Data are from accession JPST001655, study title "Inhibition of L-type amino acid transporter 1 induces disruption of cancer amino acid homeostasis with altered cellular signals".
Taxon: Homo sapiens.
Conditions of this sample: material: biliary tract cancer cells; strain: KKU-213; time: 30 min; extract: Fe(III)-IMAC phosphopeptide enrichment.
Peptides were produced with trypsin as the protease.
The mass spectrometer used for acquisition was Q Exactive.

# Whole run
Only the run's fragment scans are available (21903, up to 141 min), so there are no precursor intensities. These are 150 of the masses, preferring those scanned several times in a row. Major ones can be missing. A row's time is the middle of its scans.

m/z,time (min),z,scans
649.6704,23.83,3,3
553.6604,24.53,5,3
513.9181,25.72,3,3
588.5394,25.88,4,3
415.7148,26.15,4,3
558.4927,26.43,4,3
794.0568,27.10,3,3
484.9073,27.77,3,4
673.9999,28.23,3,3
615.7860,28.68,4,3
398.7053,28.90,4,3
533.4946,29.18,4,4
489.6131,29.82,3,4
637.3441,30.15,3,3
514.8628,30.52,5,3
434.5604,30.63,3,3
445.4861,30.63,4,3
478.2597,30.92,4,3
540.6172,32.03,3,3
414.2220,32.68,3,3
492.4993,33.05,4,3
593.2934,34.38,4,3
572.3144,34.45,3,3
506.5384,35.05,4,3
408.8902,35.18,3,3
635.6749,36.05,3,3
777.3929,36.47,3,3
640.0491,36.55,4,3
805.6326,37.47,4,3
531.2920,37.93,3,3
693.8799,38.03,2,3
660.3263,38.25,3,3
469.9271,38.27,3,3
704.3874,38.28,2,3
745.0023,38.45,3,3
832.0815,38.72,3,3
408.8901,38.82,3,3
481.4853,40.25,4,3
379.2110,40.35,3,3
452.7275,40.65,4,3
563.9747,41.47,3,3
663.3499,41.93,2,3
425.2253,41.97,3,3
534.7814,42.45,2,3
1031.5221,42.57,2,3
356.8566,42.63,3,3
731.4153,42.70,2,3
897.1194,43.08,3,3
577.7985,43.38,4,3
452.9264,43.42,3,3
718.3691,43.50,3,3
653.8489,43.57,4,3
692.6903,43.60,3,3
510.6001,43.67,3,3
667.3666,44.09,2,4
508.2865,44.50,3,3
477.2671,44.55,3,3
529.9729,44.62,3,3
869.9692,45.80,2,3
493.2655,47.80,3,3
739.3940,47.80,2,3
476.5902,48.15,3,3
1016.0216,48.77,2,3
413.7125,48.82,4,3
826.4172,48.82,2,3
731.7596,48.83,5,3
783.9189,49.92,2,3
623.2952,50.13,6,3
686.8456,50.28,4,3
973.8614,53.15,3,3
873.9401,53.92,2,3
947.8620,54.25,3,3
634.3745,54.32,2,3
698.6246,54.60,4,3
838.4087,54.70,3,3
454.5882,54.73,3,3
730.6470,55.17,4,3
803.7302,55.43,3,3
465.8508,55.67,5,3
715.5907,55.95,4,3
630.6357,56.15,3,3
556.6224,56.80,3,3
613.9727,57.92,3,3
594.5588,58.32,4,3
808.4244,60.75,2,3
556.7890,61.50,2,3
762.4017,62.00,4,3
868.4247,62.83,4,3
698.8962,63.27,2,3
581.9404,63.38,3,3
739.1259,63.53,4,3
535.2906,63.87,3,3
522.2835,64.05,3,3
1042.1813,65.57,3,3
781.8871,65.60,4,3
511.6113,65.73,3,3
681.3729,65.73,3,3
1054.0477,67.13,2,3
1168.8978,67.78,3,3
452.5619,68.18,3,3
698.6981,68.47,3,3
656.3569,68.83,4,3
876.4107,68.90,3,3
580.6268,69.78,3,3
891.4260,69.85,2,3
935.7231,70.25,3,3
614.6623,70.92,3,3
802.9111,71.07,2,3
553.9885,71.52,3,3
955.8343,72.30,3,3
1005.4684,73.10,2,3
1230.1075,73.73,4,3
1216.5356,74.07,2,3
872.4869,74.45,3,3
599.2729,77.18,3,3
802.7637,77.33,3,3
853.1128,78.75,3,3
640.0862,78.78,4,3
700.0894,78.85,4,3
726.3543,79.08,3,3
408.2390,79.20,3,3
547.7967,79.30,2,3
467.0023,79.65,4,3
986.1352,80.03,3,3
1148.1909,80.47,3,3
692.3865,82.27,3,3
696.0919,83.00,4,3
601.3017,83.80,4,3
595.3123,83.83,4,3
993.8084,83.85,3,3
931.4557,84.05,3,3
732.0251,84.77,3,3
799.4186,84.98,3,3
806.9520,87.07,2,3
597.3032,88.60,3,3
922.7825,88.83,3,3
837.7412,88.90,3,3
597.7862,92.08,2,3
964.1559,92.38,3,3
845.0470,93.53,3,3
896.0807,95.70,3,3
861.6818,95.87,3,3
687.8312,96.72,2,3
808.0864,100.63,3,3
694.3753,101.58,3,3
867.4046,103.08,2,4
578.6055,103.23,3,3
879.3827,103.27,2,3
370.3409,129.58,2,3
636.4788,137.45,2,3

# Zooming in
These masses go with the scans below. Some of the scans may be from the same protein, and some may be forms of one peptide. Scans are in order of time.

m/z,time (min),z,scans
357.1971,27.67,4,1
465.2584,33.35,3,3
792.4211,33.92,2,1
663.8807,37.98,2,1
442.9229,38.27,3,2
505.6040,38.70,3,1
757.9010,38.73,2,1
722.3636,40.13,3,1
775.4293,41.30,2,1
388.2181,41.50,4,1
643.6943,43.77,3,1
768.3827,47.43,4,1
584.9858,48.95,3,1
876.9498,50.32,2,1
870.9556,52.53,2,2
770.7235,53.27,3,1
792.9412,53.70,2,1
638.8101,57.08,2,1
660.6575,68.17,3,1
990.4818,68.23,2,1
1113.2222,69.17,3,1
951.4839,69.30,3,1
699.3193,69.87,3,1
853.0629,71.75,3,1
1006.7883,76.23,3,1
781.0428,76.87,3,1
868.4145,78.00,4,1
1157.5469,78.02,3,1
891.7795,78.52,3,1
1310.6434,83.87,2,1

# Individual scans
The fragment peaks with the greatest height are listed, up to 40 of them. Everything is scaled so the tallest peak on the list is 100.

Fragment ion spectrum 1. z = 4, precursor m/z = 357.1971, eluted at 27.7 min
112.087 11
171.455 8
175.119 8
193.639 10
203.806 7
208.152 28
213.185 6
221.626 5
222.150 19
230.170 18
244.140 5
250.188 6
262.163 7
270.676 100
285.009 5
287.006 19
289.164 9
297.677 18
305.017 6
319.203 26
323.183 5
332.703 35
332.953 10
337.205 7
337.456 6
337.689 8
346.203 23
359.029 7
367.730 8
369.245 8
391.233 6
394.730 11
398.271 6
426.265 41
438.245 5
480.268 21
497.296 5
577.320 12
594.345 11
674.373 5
Sequence: [TMT6plex]-RGPPPPPRS[Phospho]R - 99%
Protein: RNA-binding motif protein, X chromosome (RBMX, P38159)
Marked peaks:
112.087 11 imm. R-NH3
171.455 8 unknown
175.119 8 y1
193.639 10 b1^2
203.806 7 unknown
208.152 28 unknown
213.185 6 unknown
221.626 5 unknown
222.150 19 b2^2
230.170 18 tag ion
244.140 5 y2-H3PO4
250.188 6 unknown
262.163 7 b3-NH3^2
270.676 100 b3^2
285.009 5 unknown
287.006 19 unknown
289.164 9 unknown
297.677 18 y5-H3PO4^2
305.017 6 unknown
319.203 26 b4^2
323.183 5 unknown
332.703 35 precursor-H3PO4^4
332.953 10 precursor-H3PO4^4 13C
337.205 7 unknown
337.456 6 unknown
337.689 8 unknown
346.203 23 y6-H3PO4^2
359.029 7 unknown
367.730 8 b5^2
369.245 8 unknown
391.233 6 unknown
394.730 11 y7-H3PO4^2
398.271 6 unknown
426.265 41 b2-NH3
438.245 5 unknown
480.268 21 unknown
497.296 5 y4-H3PO4
577.320 12 unknown
594.345 11 y5-H3PO4
674.373 5 unknown

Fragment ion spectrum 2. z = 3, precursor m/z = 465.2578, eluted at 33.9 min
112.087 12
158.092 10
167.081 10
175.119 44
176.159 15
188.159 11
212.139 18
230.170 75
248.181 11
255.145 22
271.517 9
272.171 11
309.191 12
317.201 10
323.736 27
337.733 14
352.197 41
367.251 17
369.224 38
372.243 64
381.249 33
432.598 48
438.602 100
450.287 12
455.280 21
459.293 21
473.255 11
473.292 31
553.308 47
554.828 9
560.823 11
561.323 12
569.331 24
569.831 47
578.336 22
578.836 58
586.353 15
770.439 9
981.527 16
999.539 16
Sequence: [TMT6plex]-SK[TMT6plex]S[Phospho]PSPPR - 98%
Protein: Apoptotic chromatin condensation inducer in the nucleus (ACIN1, Q9UKV3)
Marked peaks:
112.087 12 imm. R-NH3
158.092 10 y1-NH3
167.081 10 unknown
175.119 44 y1
176.159 15 unknown
188.159 11 unknown
212.139 18 unknown
230.170 75 tag ion
248.181 11 unknown
255.145 22 y2-NH3
271.517 9 unknown
272.171 11 y2
309.191 12 unknown
317.201 10 b1
323.736 27 unknown
337.733 14 b2^2
352.197 41 y3-NH3
367.251 17 unknown
369.224 38 y3
372.243 64 b3-H3PO4^2
381.249 33 unknown
432.598 48 precursor-H3PO4^3
438.602 100 unknown
450.287 12 unknown
455.280 21 unknown
459.293 21 unknown
473.255 11 unknown
473.292 31 unknown
553.308 47 y5
554.828 9 unknown
560.823 11 unknown
561.323 12 unknown
569.331 24 unknown
569.831 47 unknown
578.336 22 unknown
578.836 58 unknown
586.353 15 unknown
770.439 9 unknown
981.527 16 unknown
999.539 16 unknown

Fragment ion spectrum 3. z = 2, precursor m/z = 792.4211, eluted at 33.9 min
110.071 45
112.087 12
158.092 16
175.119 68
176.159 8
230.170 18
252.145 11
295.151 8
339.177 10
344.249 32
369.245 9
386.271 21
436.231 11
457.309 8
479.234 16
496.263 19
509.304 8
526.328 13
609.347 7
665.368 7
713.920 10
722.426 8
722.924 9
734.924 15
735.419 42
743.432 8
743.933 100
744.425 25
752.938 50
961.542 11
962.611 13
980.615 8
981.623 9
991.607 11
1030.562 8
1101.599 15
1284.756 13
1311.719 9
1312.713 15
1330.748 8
Sequence: [TMT6plex]-RAS[Phospho]HTLLPSHR - 80%; alternatively [TMT6plex]-RASHT[Phospho]LLPSHR - 15%
Protein: Apoptotic chromatin condensation inducer in the nucleus (ACIN1, Q9UKV3)
Marked peaks under the best match:
110.071 45 imm. H
112.087 12 imm. R-NH3
158.092 16 y1-NH3
175.119 68 y1
176.159 8 unknown
230.170 18 tag ion
252.145 11 unknown
295.151 8 y2-NH3
339.177 10 unknown
344.249 32 unknown
369.245 9 unknown
386.271 21 b1
436.231 11 unknown
457.309 8 b2
479.234 16 y4-NH3
496.263 19 y4
509.304 8 unknown
526.328 13 b3-H3PO4
609.347 7 y5
665.368 7 unknown
713.920 10 unknown
722.426 8 y6
722.924 9 unknown
734.924 15 unknown
735.419 42 unknown
743.432 8 precursor-H3PO4^2
743.933 100 unknown
744.425 25 unknown
752.938 50 unknown
961.542 11 unknown
962.611 13 unknown
980.615 8 unknown
981.623 9 unknown
991.607 11 unknown
1030.562 8 unknown
1101.599 15 unknown
1284.756 13 unknown
1311.719 9 unknown
1312.713 15 unknown
1330.748 8 unknown

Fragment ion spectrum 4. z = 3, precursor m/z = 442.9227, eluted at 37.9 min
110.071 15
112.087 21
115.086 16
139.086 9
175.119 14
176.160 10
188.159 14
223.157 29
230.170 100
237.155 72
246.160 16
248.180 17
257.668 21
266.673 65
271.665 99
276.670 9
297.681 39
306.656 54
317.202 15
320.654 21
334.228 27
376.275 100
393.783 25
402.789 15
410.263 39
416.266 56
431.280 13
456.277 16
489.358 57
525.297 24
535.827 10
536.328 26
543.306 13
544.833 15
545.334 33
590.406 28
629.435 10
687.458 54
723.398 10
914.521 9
Sequence: [TMT6plex]-SRS[Phospho]PTIK[TMT6plex] - 99%
Protein: Arginine/serine-rich protein PNISR (PNISR, Q8TF01)
Marked peaks:
110.071 15 unknown
112.087 21 imm. R-NH3
115.086 16 unknown
139.086 9 unknown
175.119 14 unknown
176.160 10 unknown
188.159 14 unknown
223.157 29 unknown
230.170 100 tag ion
237.155 72 b2^2
246.160 16 unknown
248.180 17 unknown
257.668 21 unknown
266.673 65 unknown
271.665 99 b3-H3PO4^2
276.670 9 unknown
297.681 39 unknown
306.656 54 unknown
317.202 15 b1
320.654 21 b3^2
334.228 27 unknown
376.275 100 y1
393.783 25 unknown
402.789 15 unknown
410.263 39 precursor-H3PO4^3
416.266 56 unknown
431.280 13 unknown
456.277 16 b2-NH3
489.358 57 y2
525.297 24 unknown
535.827 10 unknown
536.328 26 unknown
543.306 13 unknown
544.833 15 unknown
545.334 33 unknown
590.406 28 y3
629.435 10 unknown
687.458 54 y4
723.398 10 unknown
914.521 9 unknown

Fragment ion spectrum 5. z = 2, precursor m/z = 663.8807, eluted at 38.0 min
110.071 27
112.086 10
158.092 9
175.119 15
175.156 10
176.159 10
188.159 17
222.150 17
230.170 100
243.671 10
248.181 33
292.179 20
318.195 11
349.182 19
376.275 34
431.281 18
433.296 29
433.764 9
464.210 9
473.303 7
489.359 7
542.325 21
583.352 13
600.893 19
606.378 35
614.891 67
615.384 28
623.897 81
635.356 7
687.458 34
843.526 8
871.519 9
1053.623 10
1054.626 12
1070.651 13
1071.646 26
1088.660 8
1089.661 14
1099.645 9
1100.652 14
Same neutral mass as scan 4, at another charge and at about the same time. The peaks in common include that scan's y1, y2 and y4.
Sequence: [TMT6plex]-SRS[Phospho]PTIK[TMT6plex] - 98%
Protein: Arginine/serine-rich protein PNISR (PNISR, Q8TF01)
Marked peaks:
110.071 27 unknown
112.086 10 imm. R-NH3
158.092 9 unknown
175.119 15 unknown
175.156 10 unknown
176.159 10 unknown
188.159 17 unknown
222.150 17 unknown
230.170 100 tag ion
243.671 10 unknown
248.181 33 unknown
292.179 20 unknown
318.195 11 unknown
349.182 19 unknown
376.275 34 y1
431.281 18 unknown
433.296 29 unknown
433.764 9 unknown
464.210 9 unknown
473.303 7 b2
489.359 7 y2
542.325 21 b3-H3PO4
583.352 13 unknown
600.893 19 unknown
606.378 35 unknown
614.891 67 precursor-H3PO4^2
615.384 28 unknown
623.897 81 unknown
635.356 7 unknown
687.458 34 y4
843.526 8 unknown
871.519 9 unknown
1053.623 10 unknown
1054.626 12 unknown
1070.651 13 unknown
1071.646 26 unknown
1088.660 8 unknown
1089.661 14 unknown
1099.645 9 unknown
1100.652 14 unknown

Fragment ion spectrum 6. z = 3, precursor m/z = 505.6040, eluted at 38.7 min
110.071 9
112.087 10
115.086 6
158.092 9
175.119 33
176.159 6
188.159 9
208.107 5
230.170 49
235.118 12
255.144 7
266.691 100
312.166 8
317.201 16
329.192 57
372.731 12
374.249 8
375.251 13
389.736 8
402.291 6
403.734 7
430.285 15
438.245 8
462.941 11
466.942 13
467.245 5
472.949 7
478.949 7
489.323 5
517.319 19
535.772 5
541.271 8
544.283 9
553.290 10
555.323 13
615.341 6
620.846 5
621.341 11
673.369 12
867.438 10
Sequence: [TMT6plex]-SLSSS[Phospho]PDK[TMT6plex]R - 80%; alternatively [TMT6plex]-SLSS[Phospho]SPDK[TMT6plex]R - 20%
Protein: PHD finger protein 20 (PHF20, Q9BVI0)
Marked peaks under the best match:
110.071 9 unknown
112.087 10 imm. R-NH3
115.086 6 unknown
158.092 9 y1-NH3
175.119 33 y1
176.159 6 unknown
188.159 9 unknown
208.107 5 unknown
230.170 49 tag ion
235.118 12 unknown
255.144 7 unknown
266.691 100 y2^2
312.166 8 unknown
317.201 16 b1
329.192 57 unknown
372.731 12 y4^2
374.249 8 unknown
375.251 13 unknown
389.736 8 unknown
402.291 6 a2
403.734 7 unknown
430.285 15 b2
438.245 8 unknown
462.941 11 unknown
466.942 13 unknown
467.245 5 unknown
472.949 7 precursor-H3PO4^3
478.949 7 unknown
489.323 5 a3
517.319 19 b3
535.772 5 unknown
541.271 8 unknown
544.283 9 unknown
553.290 10 unknown
555.323 13 unknown
615.341 6 unknown
620.846 5 unknown
621.341 11 unknown
673.369 12 b5-H3PO4
867.438 10 unknown

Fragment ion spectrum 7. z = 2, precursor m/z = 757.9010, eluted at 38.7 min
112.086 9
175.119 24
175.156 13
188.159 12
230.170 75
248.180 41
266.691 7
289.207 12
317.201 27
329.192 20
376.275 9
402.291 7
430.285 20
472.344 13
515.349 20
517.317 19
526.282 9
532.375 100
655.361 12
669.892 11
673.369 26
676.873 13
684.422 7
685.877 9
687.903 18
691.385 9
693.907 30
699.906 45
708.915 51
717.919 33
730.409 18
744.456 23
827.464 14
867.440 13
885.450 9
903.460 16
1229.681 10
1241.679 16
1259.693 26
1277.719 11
Sequence: [TMT6plex]-SLSSS[Phospho]PDK[TMT6plex]R - 85%; alternatively [TMT6plex]-SLSS[Phospho]SPDK[TMT6plex]R - 15%
Protein: PHD finger protein 20 (PHF20, Q9BVI0)
Marked peaks under the best match:
112.086 9 imm. R-NH3
175.119 24 y1
175.156 13 unknown
188.159 12 unknown
230.170 75 tag ion
248.180 41 unknown
266.691 7 unknown
289.207 12 a1
317.201 27 b1
329.192 20 unknown
376.275 9 unknown
402.291 7 a2
430.285 20 b2
472.344 13 unknown
515.349 20 y2-NH3
517.317 19 b3
526.282 9 unknown
532.375 100 y2
655.361 12 unknown
669.892 11 unknown
673.369 26 b5-H3PO4
676.873 13 unknown
684.422 7 unknown
685.877 9 unknown
687.903 18 unknown
691.385 9 unknown
693.907 30 unknown
699.906 45 unknown
708.915 51 precursor-H3PO4^2
717.919 33 unknown
730.409 18 unknown
744.456 23 y4
827.464 14 unknown
867.440 13 unknown
885.450 9 b7-H3PO4
903.460 16 unknown
1229.681 10 unknown
1241.679 16 unknown
1259.693 26 unknown
1277.719 11 unknown

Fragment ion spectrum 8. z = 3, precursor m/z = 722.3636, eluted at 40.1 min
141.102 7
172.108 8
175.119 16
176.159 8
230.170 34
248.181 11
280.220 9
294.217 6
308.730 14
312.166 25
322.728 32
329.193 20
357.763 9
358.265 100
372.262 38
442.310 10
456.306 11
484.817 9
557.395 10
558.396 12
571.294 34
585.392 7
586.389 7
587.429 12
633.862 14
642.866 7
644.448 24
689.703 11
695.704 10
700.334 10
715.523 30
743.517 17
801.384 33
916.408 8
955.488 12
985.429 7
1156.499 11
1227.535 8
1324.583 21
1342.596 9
Sequence: [TMT6plex]-K[TMT6plex]GVPAGNS[Phospho]DTEGGQPGR - 99%
Protein: Apoptotic chromatin condensation inducer in the nucleus (ACIN1, Q9UKV3)
Marked peaks:
141.102 7 unknown
172.108 8 unknown
175.119 16 y1
176.159 8 unknown
230.170 34 tag ion
248.181 11 unknown
280.220 9 unknown
294.217 6 b1^2
308.730 14 unknown
312.166 25 y3-NH3
322.728 32 b2^2
329.193 20 y3
357.763 9 unknown
358.265 100 unknown
372.262 38 b3^2
442.310 10 unknown
456.306 11 b5^2
484.817 9 b6^2
557.395 10 unknown
558.396 12 unknown
571.294 34 y6
585.392 7 unknown
586.389 7 unknown
587.429 12 b1
633.862 14 b9-H3PO4^2
642.866 7 unknown
644.448 24 b2
689.703 11 precursor-H3PO4^3
695.704 10 unknown
700.334 10 y7
715.523 30 a3
743.517 17 b3
801.384 33 y8
916.408 8 y9
955.488 12 unknown
985.429 7 y10-H3PO4
1156.499 11 y12-H3PO4
1227.535 8 y13-H3PO4
1324.583 21 y14-H3PO4
1342.596 9 unknown

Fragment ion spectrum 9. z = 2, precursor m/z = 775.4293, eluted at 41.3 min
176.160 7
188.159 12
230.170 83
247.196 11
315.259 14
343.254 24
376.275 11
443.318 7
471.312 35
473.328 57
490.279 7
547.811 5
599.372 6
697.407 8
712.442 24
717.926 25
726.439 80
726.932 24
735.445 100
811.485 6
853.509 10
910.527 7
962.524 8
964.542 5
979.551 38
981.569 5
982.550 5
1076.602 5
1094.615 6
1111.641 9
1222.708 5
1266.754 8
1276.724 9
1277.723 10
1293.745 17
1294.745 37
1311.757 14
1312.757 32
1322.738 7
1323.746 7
Sequence: [TMT6plex]-LQPERGS[Phospho]PK[TMT6plex] - 99%
Protein: Apoptotic chromatin condensation inducer in the nucleus (ACIN1, Q9UKV3)
Marked peaks:
176.160 7 unknown
188.159 12 unknown
230.170 83 tag ion
247.196 11 unknown
315.259 14 a1
343.254 24 b1
376.275 11 y1
443.318 7 a2
471.312 35 b2
473.328 57 y2
490.279 7 b7-H3PO4^2
547.811 5 unknown
599.372 6 y4-H3PO4
697.407 8 b4
712.442 24 unknown
717.926 25 unknown
726.439 80 precursor-H3PO4^2
726.932 24 unknown
735.445 100 unknown
811.485 6 unknown
853.509 10 b5
910.527 7 b6
962.524 8 unknown
964.542 5 unknown
979.551 38 b7-H3PO4
981.569 5 y7-H3PO4
982.550 5 unknown
1076.602 5 b8-H3PO4
1094.615 6 unknown
1111.641 9 unknown
1222.708 5 unknown
1266.754 8 unknown
1276.724 9 unknown
1277.723 10 unknown
1293.745 17 unknown
1294.745 37 unknown
1311.757 14 unknown
1312.757 32 unknown
1322.738 7 unknown
1323.746 7 unknown

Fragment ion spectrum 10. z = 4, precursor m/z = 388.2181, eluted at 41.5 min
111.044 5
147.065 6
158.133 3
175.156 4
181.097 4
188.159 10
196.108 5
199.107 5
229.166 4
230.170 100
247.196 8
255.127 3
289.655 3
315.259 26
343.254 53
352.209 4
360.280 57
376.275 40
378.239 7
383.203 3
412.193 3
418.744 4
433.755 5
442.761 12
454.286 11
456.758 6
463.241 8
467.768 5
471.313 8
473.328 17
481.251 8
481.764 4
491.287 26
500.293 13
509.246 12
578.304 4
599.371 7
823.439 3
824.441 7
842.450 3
The same neutral mass as scan 9, at another charge and at about the same time. Shared peaks include that scan's b1, b2, y1 and y2.
Sequence: [TMT6plex]-LQPERGS[Phospho]PK[TMT6plex] - 99%
Protein: Apoptotic chromatin condensation inducer in the nucleus (ACIN1, Q9UKV3)
Marked peaks:
111.044 5 unknown
147.065 6 unknown
158.133 3 unknown
175.156 4 unknown
181.097 4 unknown
188.159 10 unknown
196.108 5 unknown
199.107 5 unknown
229.166 4 unknown
230.170 100 tag ion
247.196 8 unknown
255.127 3 unknown
289.655 3 unknown
315.259 26 a1
343.254 53 b1
352.209 4 unknown
360.280 57 unknown
376.275 40 y1
378.239 7 y5-H3PO4^2
383.203 3 internal-PER
412.193 3 unknown
418.744 4 b5-NH3^2
433.755 5 unknown
442.761 12 y6-H3PO4^2
454.286 11 b2-NH3
456.758 6 unknown
463.241 8 unknown
467.768 5 unknown
471.313 8 b2
473.328 17 y2
481.251 8 unknown
481.764 4 unknown
491.287 26 y7-H3PO4^2
500.293 13 unknown
509.246 12 unknown
578.304 4 unknown
599.371 7 y4-H3PO4
823.439 3 unknown
824.441 7 unknown
842.450 3 unknown

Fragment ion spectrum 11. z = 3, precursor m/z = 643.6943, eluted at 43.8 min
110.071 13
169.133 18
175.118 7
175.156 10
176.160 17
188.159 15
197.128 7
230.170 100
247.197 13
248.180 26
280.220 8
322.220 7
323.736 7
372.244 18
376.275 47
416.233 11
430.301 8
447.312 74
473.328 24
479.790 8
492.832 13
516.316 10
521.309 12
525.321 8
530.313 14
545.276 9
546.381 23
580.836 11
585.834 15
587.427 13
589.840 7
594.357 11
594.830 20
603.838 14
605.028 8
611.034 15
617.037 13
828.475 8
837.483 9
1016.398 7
Sequence: [TMT6plex]-K[TMT6plex]SS[Phospho]GTGTEPVAK[TMT6plex] - 70%; alternatively [TMT6plex]-K[TMT6plex]S[Phospho]SGTGTEPVAK[TMT6plex] - 20%
Protein: Aftiphilin (AFTPH, Q6ULP2)
Marked peaks under the best match:
110.071 13 unknown
169.133 18 unknown
175.118 7 unknown
175.156 10 unknown
176.160 17 unknown
188.159 15 unknown
197.128 7 unknown
230.170 100 tag ion
247.197 13 unknown
248.180 26 unknown
280.220 8 unknown
322.220 7 y4^2
323.736 7 unknown
372.244 18 b3-H3PO4^2
376.275 47 y1
416.233 11 unknown
430.301 8 unknown
447.312 74 y2
473.328 24 unknown
479.790 8 b6-H3PO4^2
492.832 13 unknown
516.316 10 unknown
521.309 12 unknown
525.321 8 unknown
530.313 14 b7-H3PO4^2
545.276 9 unknown
546.381 23 y3
580.836 11 unknown
585.834 15 unknown
587.427 13 b1
589.840 7 unknown
594.357 11 unknown
594.830 20 b8-H3PO4^2
603.838 14 unknown
605.028 8 unknown
611.034 15 precursor-H3PO4^3
617.037 13 unknown
828.475 8 unknown
837.483 9 unknown
1016.398 7 unknown

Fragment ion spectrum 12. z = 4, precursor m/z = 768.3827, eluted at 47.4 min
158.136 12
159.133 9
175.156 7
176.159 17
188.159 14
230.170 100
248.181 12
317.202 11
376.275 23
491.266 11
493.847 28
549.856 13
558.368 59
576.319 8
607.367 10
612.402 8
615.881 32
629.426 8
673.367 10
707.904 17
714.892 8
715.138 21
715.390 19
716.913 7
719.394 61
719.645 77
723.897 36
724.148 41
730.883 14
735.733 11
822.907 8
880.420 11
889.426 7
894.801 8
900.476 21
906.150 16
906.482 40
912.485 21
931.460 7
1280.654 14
Sequence: [TMT6plex]-SSSIS[Phospho]EEK[TMT6plex]GDS[Phospho]DDEK[TMT6plex]PRK[TMT6plex] - 90%; alternatively [TMT6plex]-SS[Phospho]SISEEK[TMT6plex]GDS[Phospho]DDEK[TMT6plex]PRK[TMT6plex] - 5%
Protein: Apoptotic chromatin condensation inducer in the nucleus (ACIN1, Q9UKV3)
Marked peaks under the best match:
158.136 12 unknown
159.133 9 unknown
175.156 7 unknown
176.159 17 unknown
188.159 14 unknown
230.170 100 tag ion
248.181 12 unknown
317.202 11 b1
376.275 23 y1
491.266 11 b3
493.847 28 y4^2
549.856 13 y5-NH3^2
558.368 59 y5^2
576.319 8 unknown
607.367 10 y6-NH3^2
612.402 8 y3-NH3
615.881 32 y6^2
629.426 8 y3
673.367 10 b5-H3PO4
707.904 17 y8-H3PO4^2
714.892 8 unknown
715.138 21 unknown
715.390 19 unknown
716.913 7 unknown
719.394 61 unknown
719.645 77 unknown
723.897 36 unknown
724.148 41 unknown
730.883 14 b10-H3PO4^2
735.733 11 unknown
822.907 8 unknown
880.420 11 unknown
889.426 7 unknown
894.801 8 unknown
900.476 21 unknown
906.150 16 unknown
906.482 40 unknown
912.485 21 unknown
931.460 7 b7-H3PO4
1280.654 14 unknown

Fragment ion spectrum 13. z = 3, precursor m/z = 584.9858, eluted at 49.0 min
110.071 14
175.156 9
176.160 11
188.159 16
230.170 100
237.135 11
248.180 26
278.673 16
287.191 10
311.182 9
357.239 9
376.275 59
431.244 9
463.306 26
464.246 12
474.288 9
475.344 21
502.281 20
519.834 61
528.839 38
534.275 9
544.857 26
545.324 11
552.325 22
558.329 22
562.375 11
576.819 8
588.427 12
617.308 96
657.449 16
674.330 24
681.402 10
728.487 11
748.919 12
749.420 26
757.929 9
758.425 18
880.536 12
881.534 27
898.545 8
Sequence: [TMT6plex]-GSGADGPRAS[Phospho]LVK[TMT6plex] - 99%
Protein: Protein FAM110C (FAM110C, Q1W6H9)
Marked peaks:
110.071 14 unknown
175.156 9 unknown
176.160 11 unknown
188.159 16 unknown
230.170 100 tag ion
237.135 11 unknown
248.180 26 unknown
278.673 16 unknown
287.191 10 b1
311.182 9 internal-GPR
357.239 9 unknown
376.275 59 y1
431.244 9 b3
463.306 26 unknown
464.246 12 b8^2
474.288 9 a4
475.344 21 y2
502.281 20 b4
519.834 61 y8-H3PO4^2
528.839 38 unknown
534.275 9 b10-H3PO4^2
544.857 26 unknown
545.324 11 unknown
552.325 22 precursor-H3PO4^3
558.329 22 unknown
562.375 11 unknown
576.819 8 unknown
588.427 12 y3
617.308 96 b5
657.449 16 y4-H3PO4
674.330 24 b6
681.402 10 unknown
728.487 11 y5-H3PO4
748.919 12 unknown
749.420 26 unknown
757.929 9 unknown
758.425 18 unknown
880.536 12 unknown
881.534 27 unknown
898.545 8 unknown

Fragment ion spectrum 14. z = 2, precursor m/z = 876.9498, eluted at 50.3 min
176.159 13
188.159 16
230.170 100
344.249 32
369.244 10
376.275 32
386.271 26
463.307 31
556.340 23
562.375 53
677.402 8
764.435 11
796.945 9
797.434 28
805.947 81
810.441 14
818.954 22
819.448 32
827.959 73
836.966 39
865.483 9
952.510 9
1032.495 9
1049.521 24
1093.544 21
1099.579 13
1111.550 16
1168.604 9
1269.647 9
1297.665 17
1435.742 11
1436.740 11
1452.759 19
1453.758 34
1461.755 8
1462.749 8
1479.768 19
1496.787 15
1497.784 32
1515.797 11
Sequence: [TMT6plex]-RTS[Phospho]FSTSDVSK[TMT6plex] - 90%
Protein: Unconventional myosin-IXb (MYO9B, Q13459)
Marked peaks:
176.159 13 unknown
188.159 16 unknown
230.170 100 tag ion
344.249 32 unknown
369.244 10 unknown
376.275 32 y1
386.271 26 b1
463.307 31 y2
556.340 23 b3-H3PO4
562.375 53 y3
677.402 8 y4
764.435 11 y5
796.945 9 unknown
797.434 28 unknown
805.947 81 unknown
810.441 14 unknown
818.954 22 unknown
819.448 32 unknown
827.959 73 precursor-H3PO4^2
836.966 39 unknown
865.483 9 y6
952.510 9 y7
1032.495 9 unknown
1049.521 24 unknown
1093.544 21 b8-H3PO4
1099.579 13 y8
1111.550 16 unknown
1168.604 9 y9-H3PO4
1269.647 9 y10-H3PO4
1297.665 17 unknown
1435.742 11 unknown
1436.740 11 unknown
1452.759 19 unknown
1453.758 34 unknown
1461.755 8 unknown
1462.749 8 unknown
1479.768 19 unknown
1496.787 15 unknown
1497.784 32 unknown
1515.797 11 unknown

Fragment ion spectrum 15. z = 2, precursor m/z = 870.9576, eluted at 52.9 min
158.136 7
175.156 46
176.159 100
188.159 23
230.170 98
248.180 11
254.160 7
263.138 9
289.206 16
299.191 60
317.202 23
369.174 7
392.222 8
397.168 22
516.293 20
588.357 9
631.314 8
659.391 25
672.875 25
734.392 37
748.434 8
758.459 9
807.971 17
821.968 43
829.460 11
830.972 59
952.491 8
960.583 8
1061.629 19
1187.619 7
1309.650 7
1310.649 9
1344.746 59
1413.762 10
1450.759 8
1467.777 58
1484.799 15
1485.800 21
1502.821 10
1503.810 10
Sequence: [TMT6plex]-S[Phospho]PGETSK[TMT6plex]PRPF - 99%
Protein: NSFL1 cofactor p47 (NSFL1C, Q9UNZ2)
Marked peaks:
158.136 7 unknown
175.156 46 unknown
176.159 100 unknown
188.159 23 unknown
230.170 98 tag ion
248.180 11 unknown
254.160 7 unknown
263.138 9 y2
289.206 16 unknown
299.191 60 unknown
317.202 23 unknown
369.174 7 a1
392.222 8 unknown
397.168 22 b1
516.293 20 y4
588.357 9 unknown
631.314 8 unknown
659.391 25 unknown
672.875 25 y10^2
734.392 37 unknown
748.434 8 unknown
758.459 9 unknown
807.971 17 unknown
821.968 43 precursor-H3PO4^2
829.460 11 internal-PGETSK[TMT6plex]
830.972 59 unknown
952.491 8 unknown
960.583 8 y6
1061.629 19 y7
1187.619 7 unknown
1309.650 7 unknown
1310.649 9 unknown
1344.746 59 y10
1413.762 10 unknown
1450.759 8 unknown
1467.777 58 unknown
1484.799 15 unknown
1485.800 21 unknown
1502.821 10 unknown
1503.810 10 unknown

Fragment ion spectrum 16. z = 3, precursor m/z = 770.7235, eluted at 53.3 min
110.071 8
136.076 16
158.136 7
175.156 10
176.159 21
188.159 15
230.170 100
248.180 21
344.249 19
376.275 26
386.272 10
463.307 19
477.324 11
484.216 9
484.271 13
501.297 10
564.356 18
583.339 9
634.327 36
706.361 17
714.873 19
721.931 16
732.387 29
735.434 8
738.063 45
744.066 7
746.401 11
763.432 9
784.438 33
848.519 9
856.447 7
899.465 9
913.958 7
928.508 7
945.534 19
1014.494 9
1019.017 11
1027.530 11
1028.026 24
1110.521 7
Sequence: [TMT6plex]-RDVYLS[Phospho]PRDDGYSTK[TMT6plex] - 99%
Protein: RNA-binding motif protein, X chromosome (RBMX, P38159) (or a close relative)
Marked peaks:
110.071 8 unknown
136.076 16 imm. Y
158.136 7 unknown
175.156 10 unknown
176.159 21 unknown
188.159 15 unknown
230.170 100 tag ion
248.180 21 unknown
344.249 19 unknown
376.275 26 y1
386.272 10 b1
463.307 19 unknown
477.324 11 y2
484.216 9 internal-PRDD
484.271 13 b2-NH3
501.297 10 b2
564.356 18 y3
583.339 9 b3-NH3
634.327 36 y9^2
706.361 17 unknown
714.873 19 b10-H3PO4^2
721.931 16 unknown
732.387 29 unknown
735.434 8 a4
738.063 45 precursor-H3PO4^3
744.066 7 unknown
746.401 11 b4-NH3
763.432 9 b4
784.438 33 y5
848.519 9 unknown
856.447 7 y13-H3PO4^2
899.465 9 y6
913.958 7 y14-H3PO4^2
928.508 7 unknown
945.534 19 b6-H3PO4
1014.494 9 y7
1019.017 11 unknown
1027.530 11 unknown
1028.026 24 unknown
1110.521 7 unknown

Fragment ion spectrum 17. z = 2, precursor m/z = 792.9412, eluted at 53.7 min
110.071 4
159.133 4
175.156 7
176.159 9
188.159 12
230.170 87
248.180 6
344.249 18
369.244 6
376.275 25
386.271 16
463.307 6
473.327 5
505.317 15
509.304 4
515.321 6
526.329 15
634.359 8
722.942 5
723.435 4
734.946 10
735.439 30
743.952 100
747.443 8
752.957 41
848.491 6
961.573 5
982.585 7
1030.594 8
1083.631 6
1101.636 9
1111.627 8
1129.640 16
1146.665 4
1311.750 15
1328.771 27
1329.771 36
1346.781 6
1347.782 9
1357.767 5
Sequence: [TMT6plex]-RAS[Phospho]LTLEEK[TMT6plex] - 99%
Protein: SCY1-like protein 2 (SCYL2, Q6P3W7)
Marked peaks:
110.071 4 unknown
159.133 4 unknown
175.156 7 unknown
176.159 9 unknown
188.159 12 unknown
230.170 87 tag ion
248.180 6 unknown
344.249 18 unknown
369.244 6 unknown
376.275 25 y1
386.271 16 b1
463.307 6 unknown
473.327 5 unknown
505.317 15 y2
509.304 4 unknown
515.321 6 unknown
526.329 15 b3-H3PO4
634.359 8 y3
722.942 5 unknown
723.435 4 unknown
734.946 10 unknown
735.439 30 unknown
743.952 100 precursor-H3PO4^2
747.443 8 y4
752.957 41 unknown
848.491 6 y5
961.573 5 y6
982.585 7 b7-H3PO4
1030.594 8 y7-H3PO4
1083.631 6 unknown
1101.636 9 y8-H3PO4
1111.627 8 b8-H3PO4
1129.640 16 unknown
1146.665 4 unknown
1311.750 15 unknown
1328.771 27 unknown
1329.771 36 unknown
1346.781 6 unknown
1347.782 9 unknown
1357.767 5 unknown

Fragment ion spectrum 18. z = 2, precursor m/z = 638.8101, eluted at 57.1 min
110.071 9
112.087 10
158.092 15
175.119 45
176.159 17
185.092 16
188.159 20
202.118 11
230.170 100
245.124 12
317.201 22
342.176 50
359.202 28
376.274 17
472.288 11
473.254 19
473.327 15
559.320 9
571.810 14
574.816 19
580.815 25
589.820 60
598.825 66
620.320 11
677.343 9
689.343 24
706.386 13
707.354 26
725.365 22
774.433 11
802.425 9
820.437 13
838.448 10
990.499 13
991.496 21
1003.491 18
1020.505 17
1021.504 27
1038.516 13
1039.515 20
Sequence: [TMT6plex]-SSS[Phospho]FSLPSR - 65%; alternatively [TMT6plex]-SS[Phospho]SFSLPSR - 30%
Protein: Protein FAM53B (FAM53B, Q14153)
Marked peaks under the best match:
110.071 9 unknown
112.087 10 imm. R-NH3
158.092 15 y1-NH3
175.119 45 y1
176.159 17 unknown
185.092 16 unknown
188.159 20 unknown
202.118 11 unknown
230.170 100 tag ion
245.124 12 y2-NH3
317.201 22 b1
342.176 50 y3-NH3
359.202 28 y3
376.274 17 unknown
472.288 11 y4
473.254 19 b3-H3PO4
473.327 15 unknown
559.320 9 y5
571.810 14 unknown
574.816 19 unknown
580.815 25 unknown
589.820 60 precursor-H3PO4^2
598.825 66 unknown
620.320 11 b4-H3PO4
677.343 9 unknown
689.343 24 unknown
706.386 13 y6
707.354 26 b5-H3PO4
725.365 22 unknown
774.433 11 unknown
802.425 9 unknown
820.437 13 b6-H3PO4
838.448 10 unknown
990.499 13 unknown
991.496 21 unknown
1003.491 18 unknown
1020.505 17 unknown
1021.504 27 unknown
1038.516 13 unknown
1039.515 20 unknown

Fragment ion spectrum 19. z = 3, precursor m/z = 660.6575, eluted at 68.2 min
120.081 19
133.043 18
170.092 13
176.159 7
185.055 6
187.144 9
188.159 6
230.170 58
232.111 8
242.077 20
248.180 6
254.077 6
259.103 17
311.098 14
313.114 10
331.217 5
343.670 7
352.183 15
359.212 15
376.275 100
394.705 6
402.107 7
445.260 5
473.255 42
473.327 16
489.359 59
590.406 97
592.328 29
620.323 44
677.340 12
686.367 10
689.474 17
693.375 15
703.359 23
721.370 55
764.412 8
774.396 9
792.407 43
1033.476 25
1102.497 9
Sequence: [TMT6plex]-ENFTAGS[Phospho]DC[Carbamidomethyl]VTLK[TMT6plex] - 99%
Protein: Protein FAM110C (FAM110C, Q1W6H9)
Marked peaks:
120.081 19 imm. F
133.043 18 imm. C(cam)
170.092 13 unknown
176.159 7 unknown
185.055 6 unknown
187.144 9 unknown
188.159 6 unknown
230.170 58 tag ion
232.111 8 unknown
242.077 20 unknown
248.180 6 unknown
254.077 6 unknown
259.103 17 unknown
311.098 14 unknown
313.114 10 unknown
331.217 5 a1
343.670 7 unknown
352.183 15 unknown
359.212 15 b1
376.275 100 y1
394.705 6 unknown
402.107 7 unknown
445.260 5 a2
473.255 42 b2
473.327 16 unknown
489.359 59 y2
590.406 97 y3
592.328 29 a3
620.323 44 b3
677.340 12 unknown
686.367 10 unknown
689.474 17 y4
693.375 15 a4
703.359 23 b4-H2O
721.370 55 b4
764.412 8 a5
774.396 9 b5-H2O
792.407 43 b5
1033.476 25 b8-H3PO4
1102.497 9 unknown

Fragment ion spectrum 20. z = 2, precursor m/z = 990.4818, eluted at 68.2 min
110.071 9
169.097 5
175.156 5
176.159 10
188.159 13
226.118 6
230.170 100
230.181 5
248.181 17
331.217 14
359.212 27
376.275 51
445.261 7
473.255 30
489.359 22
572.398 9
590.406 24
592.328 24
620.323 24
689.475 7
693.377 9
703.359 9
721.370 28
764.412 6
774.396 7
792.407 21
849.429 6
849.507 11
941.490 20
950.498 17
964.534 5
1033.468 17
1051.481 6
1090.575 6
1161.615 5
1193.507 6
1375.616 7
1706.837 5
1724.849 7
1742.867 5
The same neutral mass as scan 19, at another charge and at about the same time. Recurring here: scan 19's b2, b3, b4, b5, y1, y2, y3 and y4.
Sequence: [TMT6plex]-ENFTAGS[Phospho]DC[Carbamidomethyl]VTLK[TMT6plex] - 99%
Protein: Protein FAM110C (FAM110C, Q1W6H9)
Marked peaks:
110.071 9 unknown
169.097 5 unknown
175.156 5 unknown
176.159 10 unknown
188.159 13 unknown
226.118 6 unknown
230.170 100 tag ion
230.181 5 unknown
248.181 17 unknown
331.217 14 a1
359.212 27 b1
376.275 51 y1
445.261 7 a2
473.255 30 b2
489.359 22 y2
572.398 9 y3-H2O
590.406 24 y3
592.328 24 a3
620.323 24 b3
689.475 7 y4
693.377 9 a4
703.359 9 b4-H2O
721.370 28 b4
764.412 6 a5
774.396 7 b5-H2O
792.407 21 b5
849.429 6 b6
849.507 11 y5
941.490 20 precursor-H3PO4^2
950.498 17 unknown
964.534 5 y6
1033.468 17 b8-H3PO4
1051.481 6 unknown
1090.575 6 y8-H3PO4
1161.615 5 y9-H3PO4
1193.507 6 b9-H3PO4
1375.616 7 unknown
1706.837 5 unknown
1724.849 7 unknown
1742.867 5 unknown

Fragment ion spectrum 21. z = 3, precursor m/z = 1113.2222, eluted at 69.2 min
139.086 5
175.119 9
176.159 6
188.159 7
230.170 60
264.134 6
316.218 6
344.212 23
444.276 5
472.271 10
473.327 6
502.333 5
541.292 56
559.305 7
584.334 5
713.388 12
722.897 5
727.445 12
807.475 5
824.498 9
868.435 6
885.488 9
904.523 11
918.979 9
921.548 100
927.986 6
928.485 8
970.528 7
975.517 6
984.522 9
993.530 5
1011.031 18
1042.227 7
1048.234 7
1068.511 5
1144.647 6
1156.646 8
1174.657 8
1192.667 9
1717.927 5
Sequence: [TMT6plex]-NQS[Phospho]PTEAEK[TMT6plex]PASSSLPSS[Phospho]PPPQLLTR - 55%; alternatively [TMT6plex]-NQSPT[Phospho]EAEK[TMT6plex]PASSSLPSS[Phospho]PPPQLLTR - 20%; alternatively [TMT6plex]-NQS[Phospho]PTEAEK[TMT6plex]PASSSLPS[Phospho]SPPPQLLTR - 5%
Protein: Nuclear pore complex protein Nup88 (NUP88, Q99567)
Marked peaks under the best match:
139.086 5 unknown
175.119 9 y1
176.159 6 unknown
188.159 7 unknown
230.170 60 tag ion
264.134 6 unknown
316.218 6 a1
344.212 23 b1
444.276 5 a2
472.271 10 b2
473.327 6 unknown
502.333 5 y4
541.292 56 b3-H3PO4
559.305 7 unknown
584.334 5 unknown
713.388 12 b9-H3PO4^2
722.897 5 unknown
727.445 12 y6
807.475 5 y7-NH3
824.498 9 y7
868.435 6 b6-H3PO4
885.488 9 internal-PTEAEK[TMT6plex]
904.523 11 y8-NH3
918.979 9 unknown
921.548 100 y8
927.986 6 b14-H3PO4^2
928.485 8 b14-H3PO4^2 13C
970.528 7 unknown
975.517 6 unknown
984.522 9 b15-H3PO4^2
993.530 5 unknown
1011.031 18 unknown
1042.227 7 unknown
1048.234 7 unknown
1068.511 5 b8-H3PO4
1144.647 6 unknown
1156.646 8 unknown
1174.657 8 y11-H3PO4
1192.667 9 unknown
1717.927 5 unknown

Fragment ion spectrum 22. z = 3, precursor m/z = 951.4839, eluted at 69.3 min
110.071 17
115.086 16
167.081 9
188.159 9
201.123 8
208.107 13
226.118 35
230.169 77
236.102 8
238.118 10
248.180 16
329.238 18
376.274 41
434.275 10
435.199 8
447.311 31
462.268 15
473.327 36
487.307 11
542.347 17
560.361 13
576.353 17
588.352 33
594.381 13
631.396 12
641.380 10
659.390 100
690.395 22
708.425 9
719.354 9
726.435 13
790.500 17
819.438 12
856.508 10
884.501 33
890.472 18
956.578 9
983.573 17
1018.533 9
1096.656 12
Sequence: [TMT6plex]-LGSTAPQVLSTSS[Phospho]PAQQAENEAK[TMT6plex] - 55%; alternatively [TMT6plex]-LGSTAPQVLS[Phospho]TSSPAQQAENEAK[TMT6plex] - 20%; alternatively [TMT6plex]-LGSTAPQVLSTS[Phospho]SPAQQAENEAK[TMT6plex] - 15%; alternatively [TMT6plex]-LGSTAPQVLST[Phospho]SSPAQQAENEAK[TMT6plex] - 10%
Protein: NSFL1 cofactor p47 (NSFL1C, Q9UNZ2)
Marked peaks under the best match:
110.071 17 unknown
115.086 16 unknown
167.081 9 unknown
188.159 9 unknown
201.123 8 internal-LS
208.107 13 unknown
226.118 35 internal-PQ
230.169 77 tag ion
236.102 8 unknown
238.118 10 unknown
248.180 16 unknown
329.238 18 unknown
376.274 41 y1
434.275 10 unknown
435.199 8 unknown
447.311 31 y2
462.268 15 unknown
473.327 36 unknown
487.307 11 b3
542.347 17 unknown
560.361 13 a4
576.353 17 y3
588.352 33 b4
594.381 13 unknown
631.396 12 a5
641.380 10 b5-H2O
659.390 100 b5
690.395 22 y4
708.425 9 unknown
719.354 9 unknown
726.435 13 unknown
790.500 17 unknown
819.438 12 y5
856.508 10 a7
884.501 33 b7
890.472 18 y6
956.578 9 unknown
983.573 17 b8
1018.533 9 y7
1096.656 12 b9

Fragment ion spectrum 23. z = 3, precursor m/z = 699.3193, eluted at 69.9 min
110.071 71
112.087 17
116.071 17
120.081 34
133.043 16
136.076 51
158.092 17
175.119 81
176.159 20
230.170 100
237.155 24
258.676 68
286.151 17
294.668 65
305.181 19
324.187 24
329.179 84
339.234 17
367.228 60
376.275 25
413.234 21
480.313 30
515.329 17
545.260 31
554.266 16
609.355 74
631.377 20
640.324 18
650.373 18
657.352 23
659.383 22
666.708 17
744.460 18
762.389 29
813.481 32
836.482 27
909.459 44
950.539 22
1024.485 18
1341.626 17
Sequence: [TMT6plex]-SRDS[Phospho]PGYDFSC[Carbamidomethyl]LVQR - 99%
Protein: Sterol regulatory element-binding protein cleavage-activating protein (SCAP, Q12770)
Marked peaks:
110.071 71 unknown
112.087 17 imm. R-NH3
116.071 17 unknown
120.081 34 imm. F
133.043 16 imm. C(cam)
136.076 51 imm. Y
158.092 17 y1-NH3
175.119 81 y1
176.159 20 unknown
230.170 100 tag ion
237.155 24 b2^2
258.676 68 unknown
286.151 17 y2-NH3
294.668 65 b3^2
305.181 19 unknown
324.187 24 unknown
329.179 84 b4-H3PO4^2
339.234 17 unknown
367.228 60 unknown
376.275 25 unknown
413.234 21 unknown
480.313 30 unknown
515.329 17 y4
545.260 31 b8-H3PO4^2
554.266 16 unknown
609.355 74 unknown
631.377 20 unknown
640.324 18 unknown
650.373 18 unknown
657.352 23 b4-H3PO4
659.383 22 unknown
666.708 17 unknown
744.460 18 unknown
762.389 29 y6
813.481 32 unknown
836.482 27 unknown
909.459 44 y7
950.539 22 unknown
1024.485 18 y8
1341.626 17 y11

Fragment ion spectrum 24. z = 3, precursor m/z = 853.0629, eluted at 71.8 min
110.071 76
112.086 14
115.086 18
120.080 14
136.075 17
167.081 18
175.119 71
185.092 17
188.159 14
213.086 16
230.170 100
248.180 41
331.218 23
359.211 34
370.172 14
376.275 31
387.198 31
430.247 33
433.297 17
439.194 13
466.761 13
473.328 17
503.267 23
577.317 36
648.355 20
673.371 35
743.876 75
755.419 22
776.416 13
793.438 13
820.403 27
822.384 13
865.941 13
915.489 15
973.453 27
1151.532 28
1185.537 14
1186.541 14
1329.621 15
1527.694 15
Sequence: [TMT6plex]-EAFAQRPSSAPDLMC[Carbamidomethyl]LS[Phospho]PDR - 99%
Protein: M-phase inducer phosphatase 2 (CDC25B, P30305)
Marked peaks:
110.071 76 unknown
112.086 14 imm. R-NH3
115.086 18 unknown
120.080 14 imm. F
136.075 17 unknown
167.081 18 internal-PS-H2O
175.119 71 y1
185.092 17 internal-PS
188.159 14 unknown
213.086 16 internal-PD
230.170 100 tag ion
248.180 41 unknown
331.218 23 a1
359.211 34 b1
370.172 14 y3-NH3
376.275 31 unknown
387.198 31 y3
430.247 33 b2
433.297 17 unknown
439.194 13 unknown
466.761 13 b6^2
473.328 17 unknown
503.267 23 unknown
577.317 36 b3
648.355 20 b4
673.371 35 unknown
743.876 75 b12^2
755.419 22 unknown
776.416 13 b5
793.438 13 unknown
820.403 27 precursor-H3PO4^3
822.384 13 unknown
865.941 13 b14^2
915.489 15 b6-NH3
973.453 27 y8-H3PO4
1151.532 28 unknown
1185.537 14 y10-H3PO4
1186.541 14 y10-H3PO4 13C
1329.621 15 unknown
1527.694 15 y14-H3PO4

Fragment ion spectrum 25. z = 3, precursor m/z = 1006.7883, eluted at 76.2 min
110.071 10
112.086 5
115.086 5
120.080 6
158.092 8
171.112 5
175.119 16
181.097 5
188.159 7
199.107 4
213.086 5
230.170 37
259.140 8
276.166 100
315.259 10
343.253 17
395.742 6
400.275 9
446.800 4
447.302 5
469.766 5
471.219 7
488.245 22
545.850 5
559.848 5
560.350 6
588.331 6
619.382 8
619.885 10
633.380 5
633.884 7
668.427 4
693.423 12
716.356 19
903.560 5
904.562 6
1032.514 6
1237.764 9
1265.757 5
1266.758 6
Sequence: [TMT6plex]-LGPGRPLPTFPTS[Phospho]EC[Carbamidomethyl]TS[Phospho]DVEPDTR - 25%; alternatively [TMT6plex]-LGPGRPLPTFPTS[Phospho]EC[Carbamidomethyl]T[Phospho]SDVEPDTR - 15%; alternatively [TMT6plex]-LGPGRPLPTFPTSEC[Carbamidomethyl]T[Phospho]S[Phospho]DVEPDTR - 15%; alternatively [TMT6plex]-LGPGRPLPTFPT[Phospho]SEC[Carbamidomethyl]TS[Phospho]DVEPDTR - 15%
Protein: ATP-dependent RNA helicase DDX54 (DDX54, Q8TDD1), if the peptide is right
Marked peaks under the best match:
110.071 10 unknown
112.086 5 imm. R-NH3
115.086 5 unknown
120.080 6 imm. F
158.092 8 y1-NH3
171.112 5 internal-PT-CO
175.119 16 y1
181.097 5 internal-PT-H2O
188.159 7 unknown
199.107 4 internal-PT
213.086 5 internal-PD
230.170 37 tag ion
259.140 8 y2-NH3
276.166 100 y2
315.259 10 a1
343.253 17 b1
395.742 6 b6-NH3^2
400.275 9 b2
446.800 4 unknown
447.302 5 unknown
469.766 5 unknown
471.219 7 y4-NH3
488.245 22 y4
545.850 5 unknown
559.848 5 b9^2
560.350 6 unknown
588.331 6 unknown
619.382 8 unknown
619.885 10 unknown
633.380 5 b10^2
633.884 7 b10^2 13C
668.427 4 unknown
693.423 12 b5-NH3
716.356 19 y6
903.560 5 b7-NH3
904.562 6 unknown
1032.514 6 unknown
1237.764 9 a10
1265.757 5 b10
1266.758 6 b10 13C

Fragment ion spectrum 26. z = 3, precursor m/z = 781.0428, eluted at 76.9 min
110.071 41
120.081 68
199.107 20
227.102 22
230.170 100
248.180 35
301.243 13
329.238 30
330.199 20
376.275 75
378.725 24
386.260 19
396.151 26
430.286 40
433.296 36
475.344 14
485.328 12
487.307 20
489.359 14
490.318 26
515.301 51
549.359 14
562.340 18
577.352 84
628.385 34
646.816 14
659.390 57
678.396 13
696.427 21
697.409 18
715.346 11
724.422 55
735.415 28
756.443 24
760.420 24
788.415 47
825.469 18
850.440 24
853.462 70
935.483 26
Sequence: [TMT6plex]-GVELC[Carbamidomethyl]FPENET[Phospho]PPEGK[TMT6plex] - 99%
Protein: Serine/threonine-protein kinase ATR (ATR, Q13535)
Marked peaks:
110.071 41 unknown
120.081 68 imm. F
199.107 20 unknown
227.102 22 unknown
230.170 100 tag ion
248.180 35 unknown
301.243 13 unknown
329.238 30 unknown
330.199 20 y4^2
376.275 75 y1
378.725 24 y5^2
386.260 19 b2
396.151 26 unknown
430.286 40 unknown
433.296 36 y2
475.344 14 unknown
485.328 12 unknown
487.307 20 a3
489.359 14 unknown
490.318 26 unknown
515.301 51 b3
549.359 14 unknown
562.340 18 y3
577.352 84 unknown
628.385 34 b4
646.816 14 unknown
659.390 57 y4
678.396 13 unknown
696.427 21 unknown
697.409 18 unknown
715.346 11 unknown
724.422 55 unknown
735.415 28 unknown
756.443 24 y5
760.420 24 a5
788.415 47 b5
825.469 18 unknown
850.440 24 unknown
853.462 70 unknown
935.483 26 b6

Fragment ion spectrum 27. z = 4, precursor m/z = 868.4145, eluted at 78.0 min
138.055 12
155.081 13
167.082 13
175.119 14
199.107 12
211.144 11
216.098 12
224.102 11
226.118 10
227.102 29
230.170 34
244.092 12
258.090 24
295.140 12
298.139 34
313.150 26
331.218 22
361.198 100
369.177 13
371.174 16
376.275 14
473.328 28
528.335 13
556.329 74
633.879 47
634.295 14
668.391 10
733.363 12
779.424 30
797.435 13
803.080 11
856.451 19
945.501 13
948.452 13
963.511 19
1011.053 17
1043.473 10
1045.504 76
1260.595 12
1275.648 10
Sequence: [TMT6plex]-TPQPGSPS[Phospho]PNTPC[Carbamidomethyl]LPEAAVSQPGSAVASDWR - 70%; alternatively [TMT6plex]-TPQPGS[Phospho]PSPNTPC[Carbamidomethyl]LPEAAVSQPGSAVASDWR - 10%; alternatively [TMT6plex]-TPQPGSPSPNT[Phospho]PC[Carbamidomethyl]LPEAAVSQPGSAVASDWR - 5%
Protein: Telomere length regulation protein TEL2 homolog (TELO2, Q9Y4R8)
Marked peaks under the best match:
138.055 12 unknown
155.081 13 internal-PG
167.082 13 unknown
175.119 14 y1
199.107 12 internal-TP
211.144 11 internal-LP
216.098 12 internal-NT
224.102 11 unknown
226.118 10 internal-PQ
227.102 29 internal-PE
230.170 34 tag ion
244.092 12 unknown
258.090 24 internal-PC[Carbamidomethyl]
295.140 12 internal-PNT-H2O
298.139 34 internal-PEA
313.150 26 internal-PNT
331.218 22 b1
361.198 100 y2
369.177 13 internal-PEAA
371.174 16 internal-PC[Carbamidomethyl]L
376.275 14 unknown
473.328 28 unknown
528.335 13 a3
556.329 74 b3
633.879 47 unknown
634.295 14 y5
668.391 10 unknown
733.363 12 y6
779.424 30 b6-H2O
797.435 13 b6
803.080 11 unknown
856.451 19 unknown
945.501 13 unknown
948.452 13 y9
963.511 19 b8-H3PO4
1011.053 17 unknown
1043.473 10 b8-H2O
1045.504 76 y10
1260.595 12 y12
1275.648 10 b11-H3PO4

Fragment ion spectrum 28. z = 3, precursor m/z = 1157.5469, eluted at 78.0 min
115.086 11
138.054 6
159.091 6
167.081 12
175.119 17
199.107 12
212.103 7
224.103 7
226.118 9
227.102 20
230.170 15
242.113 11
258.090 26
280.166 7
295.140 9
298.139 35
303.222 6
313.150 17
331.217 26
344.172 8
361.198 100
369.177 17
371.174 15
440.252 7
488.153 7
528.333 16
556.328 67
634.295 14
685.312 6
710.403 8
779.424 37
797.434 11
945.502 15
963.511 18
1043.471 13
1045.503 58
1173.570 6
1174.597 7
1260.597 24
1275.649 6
Sequence: [TMT6plex]-TPQPGSPS[Phospho]PNTPC[Carbamidomethyl]LPEAAVSQPGSAVASDWR - 55%; alternatively [TMT6plex]-TPQPGS[Phospho]PSPNTPC[Carbamidomethyl]LPEAAVSQPGSAVASDWR - 30%
Protein: Telomere length regulation protein TEL2 homolog (TELO2, Q9Y4R8)
Marked peaks under the best match:
115.086 11 unknown
138.054 6 unknown
159.091 6 imm. W
167.081 12 unknown
175.119 17 y1
199.107 12 internal-TP
212.103 7 internal-PN
224.103 7 internal-PGS-H2O
226.118 9 internal-PQ
227.102 20 internal-PE
230.170 15 tag ion
242.113 11 internal-PGS
258.090 26 internal-PC[Carbamidomethyl]
280.166 7 unknown
295.140 9 internal-PNT-H2O
298.139 35 internal-PEA
303.222 6 a1
313.150 17 internal-PNT
331.217 26 b1
344.172 8 y2-NH3
361.198 100 y2
369.177 17 internal-PEAA
371.174 15 internal-PC[Carbamidomethyl]L
440.252 7 unknown
488.153 7 unknown
528.333 16 a3
556.328 67 b3
634.295 14 y5
685.312 6 unknown
710.403 8 b5
779.424 37 b6-H2O
797.434 11 b6
945.502 15 unknown
963.511 18 b8-H3PO4
1043.471 13 b8-H2O
1045.503 58 y10
1173.570 6 y11
1174.597 7 b10-H3PO4
1260.597 24 y12
1275.649 6 b11-H3PO4

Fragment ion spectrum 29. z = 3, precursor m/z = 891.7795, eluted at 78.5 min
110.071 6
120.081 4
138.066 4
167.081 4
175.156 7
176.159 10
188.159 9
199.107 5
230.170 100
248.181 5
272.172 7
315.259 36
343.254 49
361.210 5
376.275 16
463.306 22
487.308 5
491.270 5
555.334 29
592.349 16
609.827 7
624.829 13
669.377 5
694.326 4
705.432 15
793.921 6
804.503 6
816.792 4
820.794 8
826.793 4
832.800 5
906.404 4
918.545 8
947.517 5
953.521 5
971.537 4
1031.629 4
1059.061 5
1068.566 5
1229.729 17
Sequence: [TMT6plex]-LPN[Deamidated]NS[Phospho]S[Phospho]RPSTPTINVLESK[TMT6plex] - 90%
Protein: Histone-lysine N-methyltransferase EZH2 (EZH2, Q15910)
Marked peaks:
110.071 6 unknown
120.081 4 unknown
138.066 4 unknown
167.081 4 unknown
175.156 7 unknown
176.159 10 unknown
188.159 9 unknown
199.107 5 internal-TP
230.170 100 tag ion
248.181 5 unknown
272.172 7 unknown
315.259 36 a1
343.254 49 b1
361.210 5 unknown
376.275 16 y1
463.306 22 y2
487.308 5 unknown
491.270 5 unknown
555.334 29 b3
592.349 16 y3
609.827 7 unknown
624.829 13 unknown
669.377 5 b4
694.326 4 unknown
705.432 15 y4
793.921 6 unknown
804.503 6 y5
816.792 4 unknown
820.794 8 unknown
826.793 4 unknown
832.800 5 unknown
906.404 4 unknown
918.545 8 y6
947.517 5 unknown
953.521 5 unknown
971.537 4 unknown
1031.629 4 y7
1059.061 5 unknown
1068.566 5 unknown
1229.729 17 y9

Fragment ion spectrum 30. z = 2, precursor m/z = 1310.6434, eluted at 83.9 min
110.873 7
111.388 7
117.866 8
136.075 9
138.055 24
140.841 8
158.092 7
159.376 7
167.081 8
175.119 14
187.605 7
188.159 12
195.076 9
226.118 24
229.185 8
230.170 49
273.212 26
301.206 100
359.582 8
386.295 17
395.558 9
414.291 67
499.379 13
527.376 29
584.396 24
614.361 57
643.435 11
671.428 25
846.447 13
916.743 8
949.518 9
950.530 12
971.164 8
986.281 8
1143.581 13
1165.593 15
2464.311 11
Sequence: [TMT6plex]-AILGSYDSELTPAEYS[Phospho]PQLTR - 99%
Protein: Mitotic spindle assembly checkpoint protein MAD1 (MAD1L1, Q9Y6D9)
Marked peaks:
110.873 7 unknown
111.388 7 unknown
117.866 8 unknown
136.075 9 imm. Y
138.055 24 unknown
140.841 8 unknown
158.092 7 y1-NH3
159.376 7 unknown
167.081 8 unknown
175.119 14 y1
187.605 7 unknown
188.159 12 unknown
195.076 9 unknown
226.118 24 internal-PQ
229.185 8 unknown
230.170 49 tag ion
273.212 26 a1
301.206 100 b1
359.582 8 unknown
386.295 17 a2
395.558 9 unknown
414.291 67 b2
499.379 13 a3
527.376 29 b3
584.396 24 b4
614.361 57 y5
643.435 11 a5
671.428 25 b5
846.447 13 y7-H3PO4
916.743 8 unknown
949.518 9 b7
950.530 12 unknown
971.164 8 unknown
986.281 8 unknown
1143.581 13 y10-H3PO4
1165.593 15 b9
2464.311 11 unknown

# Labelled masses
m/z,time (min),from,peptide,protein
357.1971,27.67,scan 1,[TMT6plex]-RGPPPPPRS[Phospho]R,RBMX
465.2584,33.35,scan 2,[TMT6plex]-SK[TMT6plex]S[Phospho]PSPPR,ACIN1
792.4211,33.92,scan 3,[TMT6plex]-RAS[Phospho]HTLLPSHR (site uncertain),ACIN1
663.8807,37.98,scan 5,[TMT6plex]-SRS[Phospho]PTIK[TMT6plex],PNISR
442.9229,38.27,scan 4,[TMT6plex]-SRS[Phospho]PTIK[TMT6plex],PNISR
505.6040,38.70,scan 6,[TMT6plex]-SLSSS[Phospho]PDK[TMT6plex]R (site uncertain),PHF20
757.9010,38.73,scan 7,[TMT6plex]-SLSSS[Phospho]PDK[TMT6plex]R (site uncertain),PHF20
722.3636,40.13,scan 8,[TMT6plex]-K[TMT6plex]GVPAGNS[Phospho]DTEGGQPGR,ACIN1
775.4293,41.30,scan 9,[TMT6plex]-LQPERGS[Phospho]PK[TMT6plex],ACIN1
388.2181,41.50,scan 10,[TMT6plex]-LQPERGS[Phospho]PK[TMT6plex],ACIN1
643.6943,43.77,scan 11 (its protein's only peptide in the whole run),[TMT6plex]-K[TMT6plex]SS[Phospho]GTGTEPVAK[TMT6plex] (site uncertain),AFTPH (rests on one peptide)
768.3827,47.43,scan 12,[TMT6plex]-SSSIS[Phospho]EEK[TMT6plex]GDS[Phospho]DDEK[TMT6plex]PRK[TMT6plex] (site uncertain),ACIN1
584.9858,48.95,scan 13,[TMT6plex]-GSGADGPRAS[Phospho]LVK[TMT6plex],FAM110C
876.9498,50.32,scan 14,[TMT6plex]-RTS[Phospho]FSTSDVSK[TMT6plex],MYO9B
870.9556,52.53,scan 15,[TMT6plex]-S[Phospho]PGETSK[TMT6plex]PRPF,NSFL1C
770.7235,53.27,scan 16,[TMT6plex]-RDVYLS[Phospho]PRDDGYSTK[TMT6plex],RBMX (or a close relative)
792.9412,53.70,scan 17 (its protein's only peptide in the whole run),[TMT6plex]-RAS[Phospho]LTLEEK[TMT6plex],SCYL2 (rests on one peptide)
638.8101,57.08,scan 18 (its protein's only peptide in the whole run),[TMT6plex]-SSS[Phospho]FSLPSR (site uncertain),FAM53B (rests on one peptide)
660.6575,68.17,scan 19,[TMT6plex]-ENFTAGS[Phospho]DC[Carbamidomethyl]VTLK[TMT6plex],FAM110C
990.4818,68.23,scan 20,[TMT6plex]-ENFTAGS[Phospho]DC[Carbamidomethyl]VTLK[TMT6plex],FAM110C
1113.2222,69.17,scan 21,[TMT6plex]-NQS[Phospho]PTEAEK[TMT6plex]PASSSLPSS[Phospho]PPPQLLTR (site uncertain),NUP88
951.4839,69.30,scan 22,[TMT6plex]-LGSTAPQVLSTSS[Phospho]PAQQAENEAK[TMT6plex] (site uncertain),NSFL1C
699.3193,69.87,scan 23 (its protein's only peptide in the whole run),[TMT6plex]-SRDS[Phospho]PGYDFSC[Carbamidomethyl]LVQR,SCAP (rests on one peptide)
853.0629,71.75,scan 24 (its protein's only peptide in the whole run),[TMT6plex]-EAFAQRPSSAPDLMC[Carbamidomethyl]LS[Phospho]PDR,CDC25B (rests on one peptide)
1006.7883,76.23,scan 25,[TMT6plex]-LGPGRPLPTFPTS[Phospho]EC[Carbamidomethyl]TS[Phospho]DVEPDTR (only a guess),"DDX54, if the peptide is right"
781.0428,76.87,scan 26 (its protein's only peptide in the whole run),[TMT6plex]-GVELC[Carbamidomethyl]FPENET[Phospho]PPEGK[TMT6plex],ATR (rests on one peptide)
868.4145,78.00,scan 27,[TMT6plex]-TPQPGSPS[Phospho]PNTPC[Carbamidomethyl]LPEAAVSQPGSAVASDWR (site uncertain),TELO2
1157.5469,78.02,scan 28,[TMT6plex]-TPQPGSPS[Phospho]PNTPC[Carbamidomethyl]LPEAAVSQPGSAVASDWR (site uncertain),TELO2
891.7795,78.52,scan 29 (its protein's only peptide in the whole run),[TMT6plex]-LPN[Deamidated]NS[Phospho]S[Phospho]RPSTPTINVLESK[TMT6plex],EZH2 (rests on one peptide)
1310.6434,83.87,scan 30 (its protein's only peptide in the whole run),[TMT6plex]-AILGSYDSELTPAEYS[Phospho]PQLTR,MAD1L1 (rests on one peptide)

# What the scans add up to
- Scans 1 and 16: 2 peptides of RNA-binding motif protein, X chromosome (RBMX, P38159). These scans cover residues 94-103 and 203-217 of its 391 residues. 1 of the peptides could also come from a close relative.
- Scans 2, 3, 8, 9, 10 and 12: 5 peptides of Apoptotic chromatin condensation inducer in the nucleus (ACIN1, Q9UKV3). These scans cover residues 206-223, 384-391, 559-569, 723-731 and 831-847 of its 1341 residues.
- Scans 13, 19 and 20: 2 peptides of Protein FAM110C (FAM110C, Q1W6H9). These scans cover residues 112-124 and 235-247 of its 321 residues.
- Scans 15 and 22: 2 peptides of NSFL1 cofactor p47 (NSFL1C, Q9UNZ2). These scans cover residues 140-150 and 260-282 of its 370 residues.